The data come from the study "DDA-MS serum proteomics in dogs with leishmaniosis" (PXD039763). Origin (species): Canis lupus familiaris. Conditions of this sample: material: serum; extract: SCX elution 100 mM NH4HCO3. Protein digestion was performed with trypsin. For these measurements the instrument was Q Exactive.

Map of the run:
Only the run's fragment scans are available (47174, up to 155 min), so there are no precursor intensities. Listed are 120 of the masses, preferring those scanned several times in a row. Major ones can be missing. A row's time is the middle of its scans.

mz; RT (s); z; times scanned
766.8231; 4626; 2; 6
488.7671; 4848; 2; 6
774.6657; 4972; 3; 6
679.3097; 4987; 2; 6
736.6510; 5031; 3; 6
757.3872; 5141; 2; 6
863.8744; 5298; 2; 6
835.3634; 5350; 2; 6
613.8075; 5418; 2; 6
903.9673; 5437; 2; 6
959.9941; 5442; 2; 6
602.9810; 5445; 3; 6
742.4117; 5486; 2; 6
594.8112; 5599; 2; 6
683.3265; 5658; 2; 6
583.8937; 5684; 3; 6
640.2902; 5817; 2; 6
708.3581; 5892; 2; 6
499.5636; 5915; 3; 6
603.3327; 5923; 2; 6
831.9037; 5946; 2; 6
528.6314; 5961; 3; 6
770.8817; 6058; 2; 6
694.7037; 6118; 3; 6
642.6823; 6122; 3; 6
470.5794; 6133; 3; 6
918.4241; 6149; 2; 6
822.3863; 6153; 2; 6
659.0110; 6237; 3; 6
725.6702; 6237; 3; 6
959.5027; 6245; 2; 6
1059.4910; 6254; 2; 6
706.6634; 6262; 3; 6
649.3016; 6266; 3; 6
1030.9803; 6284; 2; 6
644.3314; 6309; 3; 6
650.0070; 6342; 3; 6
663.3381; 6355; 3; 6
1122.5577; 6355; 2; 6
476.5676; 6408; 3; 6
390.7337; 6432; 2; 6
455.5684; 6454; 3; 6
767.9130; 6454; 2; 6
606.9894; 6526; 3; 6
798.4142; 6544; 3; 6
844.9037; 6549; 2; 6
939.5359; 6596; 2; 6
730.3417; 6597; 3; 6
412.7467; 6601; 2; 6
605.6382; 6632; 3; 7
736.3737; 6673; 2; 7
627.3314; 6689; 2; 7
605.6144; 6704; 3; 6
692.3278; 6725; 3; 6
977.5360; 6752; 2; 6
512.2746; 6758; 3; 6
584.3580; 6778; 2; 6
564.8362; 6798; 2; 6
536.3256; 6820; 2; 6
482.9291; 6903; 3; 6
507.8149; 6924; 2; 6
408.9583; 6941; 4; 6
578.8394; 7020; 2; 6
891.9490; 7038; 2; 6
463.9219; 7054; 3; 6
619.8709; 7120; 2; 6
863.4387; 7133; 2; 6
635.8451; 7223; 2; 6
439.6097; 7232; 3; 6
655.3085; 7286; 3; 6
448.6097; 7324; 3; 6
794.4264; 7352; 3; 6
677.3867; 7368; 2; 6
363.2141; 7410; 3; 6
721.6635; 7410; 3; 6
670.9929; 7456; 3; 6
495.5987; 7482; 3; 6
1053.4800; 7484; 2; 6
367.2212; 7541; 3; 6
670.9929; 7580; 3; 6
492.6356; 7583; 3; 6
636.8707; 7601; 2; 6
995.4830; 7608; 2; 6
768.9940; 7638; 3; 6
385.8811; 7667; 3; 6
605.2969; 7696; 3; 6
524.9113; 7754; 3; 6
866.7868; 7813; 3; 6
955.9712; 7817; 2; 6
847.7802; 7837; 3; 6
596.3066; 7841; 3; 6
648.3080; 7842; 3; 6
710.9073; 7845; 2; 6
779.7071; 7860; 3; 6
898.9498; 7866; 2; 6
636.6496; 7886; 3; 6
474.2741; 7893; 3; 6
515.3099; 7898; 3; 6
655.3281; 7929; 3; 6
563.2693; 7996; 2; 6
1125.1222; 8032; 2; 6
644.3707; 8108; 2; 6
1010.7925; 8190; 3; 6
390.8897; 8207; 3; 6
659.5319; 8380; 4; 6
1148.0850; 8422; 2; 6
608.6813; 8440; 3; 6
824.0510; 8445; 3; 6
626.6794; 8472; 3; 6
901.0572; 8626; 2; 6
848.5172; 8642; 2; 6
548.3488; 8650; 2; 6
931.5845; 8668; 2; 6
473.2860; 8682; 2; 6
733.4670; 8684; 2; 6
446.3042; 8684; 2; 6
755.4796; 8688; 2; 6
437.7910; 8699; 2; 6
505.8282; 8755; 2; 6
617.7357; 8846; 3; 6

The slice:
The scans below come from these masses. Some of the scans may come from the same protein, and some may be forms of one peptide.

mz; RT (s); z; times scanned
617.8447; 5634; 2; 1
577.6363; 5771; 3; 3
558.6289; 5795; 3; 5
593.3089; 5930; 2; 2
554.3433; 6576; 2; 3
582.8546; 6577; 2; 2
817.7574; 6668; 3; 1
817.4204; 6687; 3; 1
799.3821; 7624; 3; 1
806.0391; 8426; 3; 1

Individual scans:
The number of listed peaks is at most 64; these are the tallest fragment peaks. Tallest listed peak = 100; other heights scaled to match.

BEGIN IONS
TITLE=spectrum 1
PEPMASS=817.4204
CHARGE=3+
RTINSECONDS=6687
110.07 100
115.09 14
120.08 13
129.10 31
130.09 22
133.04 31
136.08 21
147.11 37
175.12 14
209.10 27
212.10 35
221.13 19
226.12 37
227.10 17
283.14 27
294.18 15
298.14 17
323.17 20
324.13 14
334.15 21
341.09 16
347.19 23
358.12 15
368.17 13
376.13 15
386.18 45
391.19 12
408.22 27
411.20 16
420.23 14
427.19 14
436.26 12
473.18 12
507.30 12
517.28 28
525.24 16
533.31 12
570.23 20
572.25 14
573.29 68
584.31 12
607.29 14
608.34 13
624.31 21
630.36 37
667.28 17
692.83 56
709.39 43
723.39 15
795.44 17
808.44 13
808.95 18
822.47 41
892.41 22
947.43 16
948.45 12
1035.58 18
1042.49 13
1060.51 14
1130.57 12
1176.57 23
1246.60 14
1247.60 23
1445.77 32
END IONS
Matched peaks:
147.11 → y1
294.18 → y2
408.22 → y3
507.30 → y4
608.34 → y5
709.39 → y6
822.47 → y7
1035.58 → y9
1445.77 → y13
723.39 → y13^2
376.13 → b3
473.18 → b4
570.23 → b5
667.28 → b6
892.41 → b8
129.10 → y1-H2O
130.09 → y1-NH3
391.19 → y3-NH3
358.12 → b3-H2O
283.14 → int(PNA)
323.17 → int(PPQ)
411.20 → int(PNAQ)
420.23 → int(PPPQ)
436.26 → int(PPQI)
517.28 → int(PPPPQ)
525.24 → int(PNAQN)
533.31 → int(PPPQI)
624.31 → int(PNAQNV)
630.36 → int(PPPPQI)
120.08 → F immonium
133.04 → C(cam) immonium
Plausible peptides:
1. QSC(cam)PPPPQIPNAQNVITTVNFK, 0.99

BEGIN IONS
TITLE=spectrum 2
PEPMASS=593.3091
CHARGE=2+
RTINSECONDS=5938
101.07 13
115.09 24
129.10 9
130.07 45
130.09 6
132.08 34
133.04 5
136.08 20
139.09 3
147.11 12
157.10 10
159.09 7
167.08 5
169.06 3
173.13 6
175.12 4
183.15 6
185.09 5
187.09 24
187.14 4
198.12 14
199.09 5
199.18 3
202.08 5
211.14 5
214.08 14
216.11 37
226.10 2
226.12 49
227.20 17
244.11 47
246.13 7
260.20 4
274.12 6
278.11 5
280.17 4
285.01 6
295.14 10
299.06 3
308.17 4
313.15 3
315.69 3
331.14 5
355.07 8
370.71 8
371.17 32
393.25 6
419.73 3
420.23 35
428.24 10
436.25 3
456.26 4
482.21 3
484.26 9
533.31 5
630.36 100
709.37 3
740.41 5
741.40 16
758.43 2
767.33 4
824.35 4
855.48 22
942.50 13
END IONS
Matched peaks:
147.11 → y1
260.20 → y2
420.23 → y3
533.31 → y4
630.36 → y5
315.69 → y5^2
758.43 → y6
855.48 → y7
428.24 → y7^2
942.50 → y8
244.11 → b2
331.14 → b3
129.10 → y1-H2O
130.09 → y1-NH3
741.40 → y6-NH3
419.73 → y7-NH3^2
226.10 → b2-H2O
216.11 → a2
157.10 → int(SP-CO)
167.08 → int(SP-H2O)
183.15 → int(PI-CO)
185.09 → int(SP)
198.12 → int(PQ-CO)
211.14 → int(PI)
226.12 → int(PQ)
246.13 → int(IC(cam)-CO)
274.12 → int(IC(cam))
295.14 → int(SPQ-H2O)
313.15 → int(SPQ)
371.17 → int(WSP)
436.25 → int(PQPI)
484.26 → int(PIC(cam)I)
709.37 → int(PQPIC(cam)I)
101.07 → Q immonium
133.04 → C(cam) immonium
159.09 → W immonium
Plausible peptides:
1. GWSPQPIC(cam)IK, 0.99

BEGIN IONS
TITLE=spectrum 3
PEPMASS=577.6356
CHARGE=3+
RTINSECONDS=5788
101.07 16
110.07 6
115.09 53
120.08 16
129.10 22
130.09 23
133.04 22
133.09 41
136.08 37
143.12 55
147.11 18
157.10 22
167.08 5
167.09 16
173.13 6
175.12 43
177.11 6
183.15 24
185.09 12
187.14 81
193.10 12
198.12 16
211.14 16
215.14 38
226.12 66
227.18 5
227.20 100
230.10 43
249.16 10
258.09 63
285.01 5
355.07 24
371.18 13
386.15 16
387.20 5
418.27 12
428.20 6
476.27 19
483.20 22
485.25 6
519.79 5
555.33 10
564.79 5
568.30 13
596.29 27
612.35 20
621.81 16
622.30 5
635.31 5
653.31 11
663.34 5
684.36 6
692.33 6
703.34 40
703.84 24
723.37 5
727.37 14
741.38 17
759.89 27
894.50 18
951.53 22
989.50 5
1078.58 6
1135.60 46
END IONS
Matched peaks:
147.11 → y1
418.27 → y4
612.35 → y5
741.38 → y6
951.53 → y8
476.27 → y8^2
519.79 → y9^2
1135.60 → y10
568.30 → y10^2
211.14 → b2
371.18 → b3
596.29 → b5
129.10 → y1-H2O
130.09 → y1-NH3
723.37 → y6-H2O
183.15 → a2
386.15 → int(C(cam)PQ)
483.20 → int(PC(cam)PQ)
101.07 → Q immonium
110.07 → H immonium
133.04 → C(cam) immonium
Plausible peptides:
1. IPC(cam)PQPSPIEH(cam)GTIK, 0.65
2. IPC(cam)PQPSPIE(cam)HGTIK, 0.05

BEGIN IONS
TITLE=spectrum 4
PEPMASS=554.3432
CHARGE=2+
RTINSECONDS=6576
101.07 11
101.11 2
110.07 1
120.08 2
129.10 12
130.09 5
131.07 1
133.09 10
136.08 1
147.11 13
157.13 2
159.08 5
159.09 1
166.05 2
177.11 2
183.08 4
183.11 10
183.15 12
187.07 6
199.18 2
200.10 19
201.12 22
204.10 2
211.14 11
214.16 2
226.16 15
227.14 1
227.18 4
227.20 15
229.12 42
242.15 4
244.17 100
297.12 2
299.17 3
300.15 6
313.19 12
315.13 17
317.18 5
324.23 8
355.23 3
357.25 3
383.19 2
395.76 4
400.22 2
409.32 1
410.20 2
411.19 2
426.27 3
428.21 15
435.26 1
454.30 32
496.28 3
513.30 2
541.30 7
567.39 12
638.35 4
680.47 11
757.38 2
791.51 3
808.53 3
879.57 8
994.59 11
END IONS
Matched peaks:
147.11 → y1
244.17 → y2
357.25 → y3
454.30 → y4
567.39 → y5
680.47 → y6
808.53 → y7
879.57 → y8
994.59 → y9
229.12 → b2
300.15 → b3
428.21 → b4
541.30 → b5
129.10 → y1-H2O
130.09 → y1-NH3
226.16 → y2-H2O
227.14 → y2-NH3
791.51 → y7-NH3
410.20 → b4-H2O
411.19 → b4-NH3
201.12 → a2
400.22 → a4
513.30 → a5
159.08 → int(DA-CO)
183.15 → int(LP-CO)
187.07 → int(DA)
199.18 → int(LL-CO)
200.10 → int(AQ)
211.14 → int(LP)
214.16 → int(QL-CO)
227.18 → int(LL)
242.15 → int(QL)
313.19 → int(AQL)
315.13 → int(DAQ)
324.23 → int(LLP)
355.23 → int(QLL)
426.27 → int(AQLL)
101.07 → Q immonium
101.11 → K immonium
Plausible peptides:
1. IDAQLLPIPK, 0.99

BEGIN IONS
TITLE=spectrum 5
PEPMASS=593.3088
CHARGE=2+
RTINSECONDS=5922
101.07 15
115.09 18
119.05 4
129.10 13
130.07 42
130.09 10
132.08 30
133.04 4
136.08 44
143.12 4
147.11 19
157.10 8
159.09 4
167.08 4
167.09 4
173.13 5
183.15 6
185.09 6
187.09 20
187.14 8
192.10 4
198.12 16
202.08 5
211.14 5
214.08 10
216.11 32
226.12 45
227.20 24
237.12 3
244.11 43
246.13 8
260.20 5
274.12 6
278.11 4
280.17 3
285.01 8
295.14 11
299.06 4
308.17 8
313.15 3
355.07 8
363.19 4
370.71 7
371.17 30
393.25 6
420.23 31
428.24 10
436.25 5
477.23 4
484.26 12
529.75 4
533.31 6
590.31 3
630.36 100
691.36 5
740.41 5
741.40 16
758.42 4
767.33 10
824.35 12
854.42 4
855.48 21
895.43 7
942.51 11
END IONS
The same precursor as scan 2 and at about the same time. Shared peaks include scan 2's y2, y3, y4, y5, y6, y7, y7^2 and y8.
Matched peaks:
147.11 → y1
260.20 → y2
420.23 → y3
533.31 → y4
630.36 → y5
758.42 → y6
855.48 → y7
428.24 → y7^2
942.51 → y8
244.11 → b2
129.10 → y1-H2O
130.09 → y1-NH3
741.40 → y6-NH3
216.11 → a2
295.14 → int(SPQ-H2O)
313.15 → int(SPQ)
371.17 → int(WSP)
436.25 → int(PQPI)
484.26 → int(PIC(cam)I)
101.07 → Q immonium
133.04 → C(cam) immonium
159.09 → W immonium
Plausible peptides:
1. GWSPQPIC(cam)IK, 0.99

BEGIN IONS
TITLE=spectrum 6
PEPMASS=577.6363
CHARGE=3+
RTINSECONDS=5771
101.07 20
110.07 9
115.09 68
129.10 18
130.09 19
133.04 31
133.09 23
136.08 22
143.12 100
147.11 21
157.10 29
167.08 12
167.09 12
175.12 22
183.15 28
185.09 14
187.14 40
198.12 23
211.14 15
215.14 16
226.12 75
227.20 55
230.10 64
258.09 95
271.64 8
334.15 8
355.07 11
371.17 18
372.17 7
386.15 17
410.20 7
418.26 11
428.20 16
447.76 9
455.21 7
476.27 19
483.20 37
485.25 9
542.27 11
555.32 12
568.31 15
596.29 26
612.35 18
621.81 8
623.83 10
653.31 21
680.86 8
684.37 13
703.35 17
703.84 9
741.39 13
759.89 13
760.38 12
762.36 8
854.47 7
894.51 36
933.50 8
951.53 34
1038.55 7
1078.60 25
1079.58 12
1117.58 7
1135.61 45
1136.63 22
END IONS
Matched peaks:
147.11 → y1
418.26 → y4
612.35 → y5
741.39 → y6
854.47 → y7
951.53 → y8
476.27 → y8^2
1038.55 → y9
1135.61 → y10
568.31 → y10^2
680.86 → y12^2
211.14 → b2
371.17 → b3
596.29 → b5
129.10 → y1-H2O
130.09 → y1-NH3
623.83 → y11-NH3^2
762.36 → b7-H2O
183.15 → a2
386.15 → int(C(cam)PQ)
410.20 → int(PQPS)
483.20 → int(PC(cam)PQ)
101.07 → Q immonium
110.07 → H immonium
133.04 → C(cam) immonium
Plausible peptides:
1. IPC(cam)PQPSPIEH(cam)GTIK, 0.65
2. IPC(cam)PQPSPIE(cam)HGTIK, 0.05

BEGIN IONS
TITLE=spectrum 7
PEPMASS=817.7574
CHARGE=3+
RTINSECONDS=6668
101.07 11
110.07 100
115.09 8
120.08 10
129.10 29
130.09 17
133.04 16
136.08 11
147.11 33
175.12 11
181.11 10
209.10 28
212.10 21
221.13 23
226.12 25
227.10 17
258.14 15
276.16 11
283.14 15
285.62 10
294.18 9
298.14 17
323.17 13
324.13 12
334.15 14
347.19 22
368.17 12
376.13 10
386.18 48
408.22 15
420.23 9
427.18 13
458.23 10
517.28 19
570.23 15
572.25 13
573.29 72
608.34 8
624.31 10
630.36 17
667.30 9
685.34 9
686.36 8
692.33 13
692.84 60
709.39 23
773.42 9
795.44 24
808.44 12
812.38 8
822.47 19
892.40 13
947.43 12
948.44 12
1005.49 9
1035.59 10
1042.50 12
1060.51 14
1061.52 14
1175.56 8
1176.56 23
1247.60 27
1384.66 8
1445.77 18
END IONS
Matched peaks:
147.11 → y1
294.18 → y2
408.22 → y3
608.34 → y5
709.39 → y6
822.47 → y7
1035.59 → y9
1445.77 → y13
376.13 → b3
570.23 → b5
892.40 → b8
1005.49 → b9
129.10 → y1-H2O
130.09 → y1-NH3
101.07 → a1
120.08 → F immonium
133.04 → C(cam) immonium
Plausible peptides:
1. QSC(cam)PPPPQIPNAQNVITTVNFK via the M+1 peak, 0.99

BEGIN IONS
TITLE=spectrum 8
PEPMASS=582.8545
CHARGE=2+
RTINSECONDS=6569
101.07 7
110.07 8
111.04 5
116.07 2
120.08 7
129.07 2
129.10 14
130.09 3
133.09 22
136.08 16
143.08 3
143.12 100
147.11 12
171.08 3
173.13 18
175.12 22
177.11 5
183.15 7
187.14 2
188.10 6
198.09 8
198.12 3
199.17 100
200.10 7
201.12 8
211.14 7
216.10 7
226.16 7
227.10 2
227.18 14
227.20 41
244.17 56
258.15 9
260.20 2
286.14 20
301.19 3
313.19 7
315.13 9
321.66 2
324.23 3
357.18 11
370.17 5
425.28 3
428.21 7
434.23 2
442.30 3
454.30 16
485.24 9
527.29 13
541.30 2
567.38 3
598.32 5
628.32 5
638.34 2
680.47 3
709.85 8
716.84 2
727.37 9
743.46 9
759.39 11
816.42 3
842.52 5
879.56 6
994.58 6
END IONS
Compared with scan 4, this peptide measures about 57.02 Da heavier. Recurring here: scan 4's y1, y2, y4, y5, y6, y8 and y9. Moved by the same mass: that scan's b2 to 286.14, b3 to 357.18, b4 to 485.24, b5 to 598.32.
Matched peaks:
147.11 → y1
244.17 → y2
454.30 → y4
567.38 → y5
680.47 → y6
879.56 → y8
994.58 → y9
286.14 → b2
357.18 → b3
485.24 → b4
598.32 → b5
129.10 → y1-H2O
130.09 → y1-NH3
226.16 → y2-H2O
143.12 → a1
258.15 → a2
313.19 → int(AQL)
315.13 → int(DAQ)
324.23 → int(LLP)
428.21 → int(DAQL)
101.07 → Q immonium
Plausible peptides:
1. (cam)-IDAQLLPIPK, 0.85

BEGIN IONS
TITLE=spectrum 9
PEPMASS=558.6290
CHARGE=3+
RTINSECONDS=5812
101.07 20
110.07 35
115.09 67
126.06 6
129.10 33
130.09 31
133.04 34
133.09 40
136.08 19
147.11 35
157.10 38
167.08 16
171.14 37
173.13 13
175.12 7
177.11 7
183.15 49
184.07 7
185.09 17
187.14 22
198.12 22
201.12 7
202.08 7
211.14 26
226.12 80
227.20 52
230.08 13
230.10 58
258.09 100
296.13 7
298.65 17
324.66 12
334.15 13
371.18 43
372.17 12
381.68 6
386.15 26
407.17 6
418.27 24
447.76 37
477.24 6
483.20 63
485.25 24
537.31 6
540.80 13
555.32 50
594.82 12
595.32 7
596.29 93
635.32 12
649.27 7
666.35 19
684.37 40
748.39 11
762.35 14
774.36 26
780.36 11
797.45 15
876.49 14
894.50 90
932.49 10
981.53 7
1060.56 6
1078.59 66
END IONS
Matched peaks:
147.11 → y1
418.27 → y4
555.32 → y5
684.37 → y6
797.45 → y7
894.50 → y8
447.76 → y8^2
981.53 → y9
1078.59 → y10
211.14 → b2
371.18 → b3
596.29 → b5
780.36 → b7
129.10 → y1-H2O
130.09 → y1-NH3
201.12 → y4-NH3^2
537.31 → y5-H2O
666.35 → y6-H2O
876.49 → y8-H2O
594.82 → y11-H2O^2
595.32 → y11-NH3^2
762.35 → b7-H2O
183.15 → a2
157.10 → int(PS-CO)
167.08 → int(PS-H2O)
185.09 → int(PS)
198.12 → int(PQ-CO)
226.12 → int(PQ)
230.10 → int(PC(cam)-CO)
258.09 → int(PC(cam))
296.13 → int(HGT)
386.15 → int(C(cam)PQ)
477.24 → int(PIEH)
483.20 → int(PC(cam)PQ)
635.32 → int(PIEHGT)
101.07 → Q immonium
110.07 → H immonium
133.04 → C(cam) immonium
Plausible peptides:
1. IPC(cam)PQPSPIEHGTIK, 0.98

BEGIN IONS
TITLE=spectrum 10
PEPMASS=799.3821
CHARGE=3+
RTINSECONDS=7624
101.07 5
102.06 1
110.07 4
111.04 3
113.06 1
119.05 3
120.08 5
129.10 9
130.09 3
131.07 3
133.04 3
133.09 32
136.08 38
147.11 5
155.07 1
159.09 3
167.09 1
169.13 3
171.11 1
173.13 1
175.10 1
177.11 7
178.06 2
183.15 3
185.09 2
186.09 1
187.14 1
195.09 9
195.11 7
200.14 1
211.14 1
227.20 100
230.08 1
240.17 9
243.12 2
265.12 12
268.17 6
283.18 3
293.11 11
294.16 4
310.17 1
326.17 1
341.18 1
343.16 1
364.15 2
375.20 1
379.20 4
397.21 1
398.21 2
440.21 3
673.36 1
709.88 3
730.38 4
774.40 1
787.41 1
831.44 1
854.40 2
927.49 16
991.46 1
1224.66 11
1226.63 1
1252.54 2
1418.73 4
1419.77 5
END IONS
Matched peaks:
147.11 → y1
310.17 → y2
397.21 → y3
854.40 → y14^2
293.11 → b2
364.15 → b3
129.10 → y1-H2O
130.09 → y1-NH3
379.20 → y3-H2O
991.46 → b17-NH3^2
265.12 → a2
326.17 → int(PLD)
343.16 → int(LDN)
440.21 → int(NPLD)
102.06 → E immonium
110.07 → H immonium
120.08 → F immonium
136.08 → Y immonium
Plausible peptides:
1. YEANPLDNIIFDHNDNISYK via the M+1 peak, 0.90

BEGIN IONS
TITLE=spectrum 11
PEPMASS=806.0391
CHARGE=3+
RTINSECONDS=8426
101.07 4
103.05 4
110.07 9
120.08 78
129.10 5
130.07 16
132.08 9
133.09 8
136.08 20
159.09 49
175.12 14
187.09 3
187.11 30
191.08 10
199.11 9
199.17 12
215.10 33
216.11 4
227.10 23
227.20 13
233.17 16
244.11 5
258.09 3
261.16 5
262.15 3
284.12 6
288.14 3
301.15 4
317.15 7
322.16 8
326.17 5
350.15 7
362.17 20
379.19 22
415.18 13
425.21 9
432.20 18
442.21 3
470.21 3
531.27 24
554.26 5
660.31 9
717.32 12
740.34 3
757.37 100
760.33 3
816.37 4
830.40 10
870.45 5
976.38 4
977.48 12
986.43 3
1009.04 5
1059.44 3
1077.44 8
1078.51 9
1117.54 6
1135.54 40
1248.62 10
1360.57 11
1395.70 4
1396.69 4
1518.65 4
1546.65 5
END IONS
Matched peaks:
175.12 → y1
432.20 → y3
531.27 → y4
660.31 → y5
757.37 → y6
379.19 → y6^2
870.45 → y7
350.15 → b2
816.37 → b6
1077.44 → b8
1360.57 → b11
1546.65 → b12
415.18 → y3-NH3
740.34 → y6-NH3
1059.44 → b8-H2O
322.16 → a2
1518.65 → a12
199.11 → int(TP)
227.10 → int(PE)
244.11 → int(GW)
258.09 → int(PC(cam))
284.12 → int(PEG)
326.17 → int(PEV)
470.21 → int(PEGW)
110.07 → H immonium
136.08 → Y immonium
159.09 → W immonium
Plausible peptides:
1. YWESIHC(cam)TPEGWIPEVPC(cam)R, 0.99
Likely interfering peptide: DVFLGTFLYEYSR (2+), giving b2 215.10, y2 262.15, b3 362.17, y3 425.21, y4 554.26, y5 717.32, y6 830.40, y7 977.48, y9 1135.54, y10 1248.62, y11 1395.70

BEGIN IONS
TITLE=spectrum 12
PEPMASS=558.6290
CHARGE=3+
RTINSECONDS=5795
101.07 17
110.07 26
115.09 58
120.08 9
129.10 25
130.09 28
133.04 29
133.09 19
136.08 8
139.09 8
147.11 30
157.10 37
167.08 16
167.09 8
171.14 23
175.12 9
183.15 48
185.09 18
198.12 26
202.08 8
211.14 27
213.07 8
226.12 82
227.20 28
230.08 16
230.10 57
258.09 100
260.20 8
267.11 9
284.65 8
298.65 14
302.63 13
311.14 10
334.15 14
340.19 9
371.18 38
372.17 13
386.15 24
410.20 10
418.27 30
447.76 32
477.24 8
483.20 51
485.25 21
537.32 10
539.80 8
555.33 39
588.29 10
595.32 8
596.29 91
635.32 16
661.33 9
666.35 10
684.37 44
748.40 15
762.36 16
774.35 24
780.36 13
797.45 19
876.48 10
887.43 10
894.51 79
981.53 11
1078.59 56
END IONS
The same precursor as scan 9 and at about the same time. Recurring here: scan 9's y4, y5, y6, y7, y8, y8^2, y9 and y10.
Matched peaks:
147.11 → y1
260.20 → y2
418.27 → y4
555.33 → y5
684.37 → y6
797.45 → y7
894.51 → y8
447.76 → y8^2
981.53 → y9
1078.59 → y10
539.80 → y10^2
211.14 → b2
371.18 → b3
596.29 → b5
129.10 → y1-H2O
130.09 → y1-NH3
537.32 → y5-H2O
666.35 → y6-H2O
595.32 → y11-NH3^2
762.36 → b7-H2O
183.15 → a2
157.10 → int(PS-CO)
167.08 → int(PS-H2O)
185.09 → int(PS)
198.12 → int(PQ-CO)
226.12 → int(PQ)
230.10 → int(PC(cam)-CO)
258.09 → int(PC(cam))
267.11 → int(EH)
340.19 → int(PIE)
386.15 → int(C(cam)PQ)
410.20 → int(PQPS)
477.24 → int(PIEH)
483.20 → int(PC(cam)PQ)
635.32 → int(PIEHGT)
661.33 → int(PSPIEH)
101.07 → Q immonium
110.07 → H immonium
133.04 → C(cam) immonium
Plausible peptides:
1. IPC(cam)PQPSPIEHGTIK, 0.98

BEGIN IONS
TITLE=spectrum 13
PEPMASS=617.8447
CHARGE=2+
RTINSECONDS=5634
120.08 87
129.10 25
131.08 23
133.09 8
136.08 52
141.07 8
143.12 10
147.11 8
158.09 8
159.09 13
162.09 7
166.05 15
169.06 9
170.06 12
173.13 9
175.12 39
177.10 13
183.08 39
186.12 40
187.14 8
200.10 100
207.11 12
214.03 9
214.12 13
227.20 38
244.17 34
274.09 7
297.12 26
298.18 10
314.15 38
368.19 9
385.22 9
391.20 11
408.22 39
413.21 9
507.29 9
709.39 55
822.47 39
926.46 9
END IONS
Relative to scan 1, this peptide measures about 1215.56 Da lighter. The peaks in common include scan 1's y1, y3, y4, y6 and y7.
Matched peaks:
147.11 → y1
408.22 → y3
507.29 → y4
709.39 → y6
822.47 → y7
200.10 → b2
314.15 → b3
413.21 → b4
129.10 → y1-H2O
391.20 → y3-NH3
183.08 → b2-NH3
297.12 → b3-NH3
385.22 → a4
186.12 → int(NV-CO)
214.12 → int(NV)
120.08 → F immonium
Plausible peptides:
1. AQNVITTVNFK, 0.99

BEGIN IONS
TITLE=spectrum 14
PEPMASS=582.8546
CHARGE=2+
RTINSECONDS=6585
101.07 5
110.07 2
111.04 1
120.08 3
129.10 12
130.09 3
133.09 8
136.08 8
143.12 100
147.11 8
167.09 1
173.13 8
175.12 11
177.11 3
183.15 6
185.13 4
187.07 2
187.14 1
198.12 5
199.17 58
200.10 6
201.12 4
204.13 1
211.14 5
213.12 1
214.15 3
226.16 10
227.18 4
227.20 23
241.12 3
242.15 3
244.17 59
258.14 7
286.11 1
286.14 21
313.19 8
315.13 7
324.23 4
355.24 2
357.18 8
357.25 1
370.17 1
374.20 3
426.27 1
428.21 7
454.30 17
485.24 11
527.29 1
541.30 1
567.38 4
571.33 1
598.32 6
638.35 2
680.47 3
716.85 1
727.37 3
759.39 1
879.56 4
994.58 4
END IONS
The same precursor as scan 8 and at about the same time. The peaks in common include that scan's b5, y1, y2, y4, y5, y6, y8 and y9.
Matched peaks:
147.11 → y1
244.17 → y2
357.25 → y3
454.30 → y4
567.38 → y5
680.47 → y6
879.56 → y8
994.58 → y9
286.14 → b2
357.18 → b3
485.24 → b4
598.32 → b5
129.10 → y1-H2O
130.09 → y1-NH3
226.16 → y2-H2O
143.12 → a1
258.14 → a2
183.15 → int(LP-CO)
187.07 → int(DA)
200.10 → int(AQ)
211.14 → int(LP)
214.15 → int(QL-CO)
227.18 → int(LL)
242.15 → int(QL)
313.19 → int(AQL)
315.13 → int(DAQ)
324.23 → int(LLP)
355.24 → int(QLL)
426.27 → int(AQLL)
428.21 → int(DAQL)
101.07 → Q immonium
Plausible peptides:
1. (cam)-IDAQLLPIPK, 0.90

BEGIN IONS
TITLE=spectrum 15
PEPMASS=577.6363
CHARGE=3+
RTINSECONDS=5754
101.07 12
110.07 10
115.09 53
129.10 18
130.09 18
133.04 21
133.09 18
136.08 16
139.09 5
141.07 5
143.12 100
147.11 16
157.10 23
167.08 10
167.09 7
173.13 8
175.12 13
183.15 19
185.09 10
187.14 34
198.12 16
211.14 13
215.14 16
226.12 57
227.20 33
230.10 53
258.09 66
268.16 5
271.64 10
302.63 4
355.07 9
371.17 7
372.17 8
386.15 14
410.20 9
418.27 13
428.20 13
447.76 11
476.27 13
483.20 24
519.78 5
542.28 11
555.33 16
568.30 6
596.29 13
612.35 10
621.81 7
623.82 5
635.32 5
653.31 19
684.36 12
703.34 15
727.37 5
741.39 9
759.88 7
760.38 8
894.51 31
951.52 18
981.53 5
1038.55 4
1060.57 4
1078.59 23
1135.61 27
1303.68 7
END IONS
Matched peaks: none
Plausible peptides: unidentified

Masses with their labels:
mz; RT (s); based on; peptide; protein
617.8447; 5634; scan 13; AQNVITTVNFK; CFH
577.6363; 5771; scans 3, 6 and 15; IPC(cam)PQPSPIEH(cam)GTIK (uncertain); CFH, if the peptide is right
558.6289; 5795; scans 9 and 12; IPC(cam)PQPSPIEHGTIK; CFH
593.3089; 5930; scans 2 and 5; GWSPQPIC(cam)IK; CFH
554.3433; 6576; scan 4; IDAQLLPIPK; CFH
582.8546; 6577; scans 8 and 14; (cam)-IDAQLLPIPK; CFH
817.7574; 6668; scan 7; QSC(cam)PPPPQIPNAQNVITTVNFK via the M+1 peak; CFH
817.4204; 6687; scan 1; QSC(cam)PPPPQIPNAQNVITTVNFK; CFH
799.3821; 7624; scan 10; YEANPLDNIIFDHNDNISYK via the M+1 peak; CFH
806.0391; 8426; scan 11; YWESIHC(cam)TPEGWIPEVPC(cam)R; CFH

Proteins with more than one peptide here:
- Scans 1, 2, 4, 5, 7, 8, 9, 10, 11, 12, 13 and 14: 7 peptides of Complement factor H (CFH, A0A8C0S2A6). These scans cover residues 366-384, 495-504, 570-579, 757-776, 805-826 and 864-878 of its 1233 residues. Scans 3 and 6 may belong here too.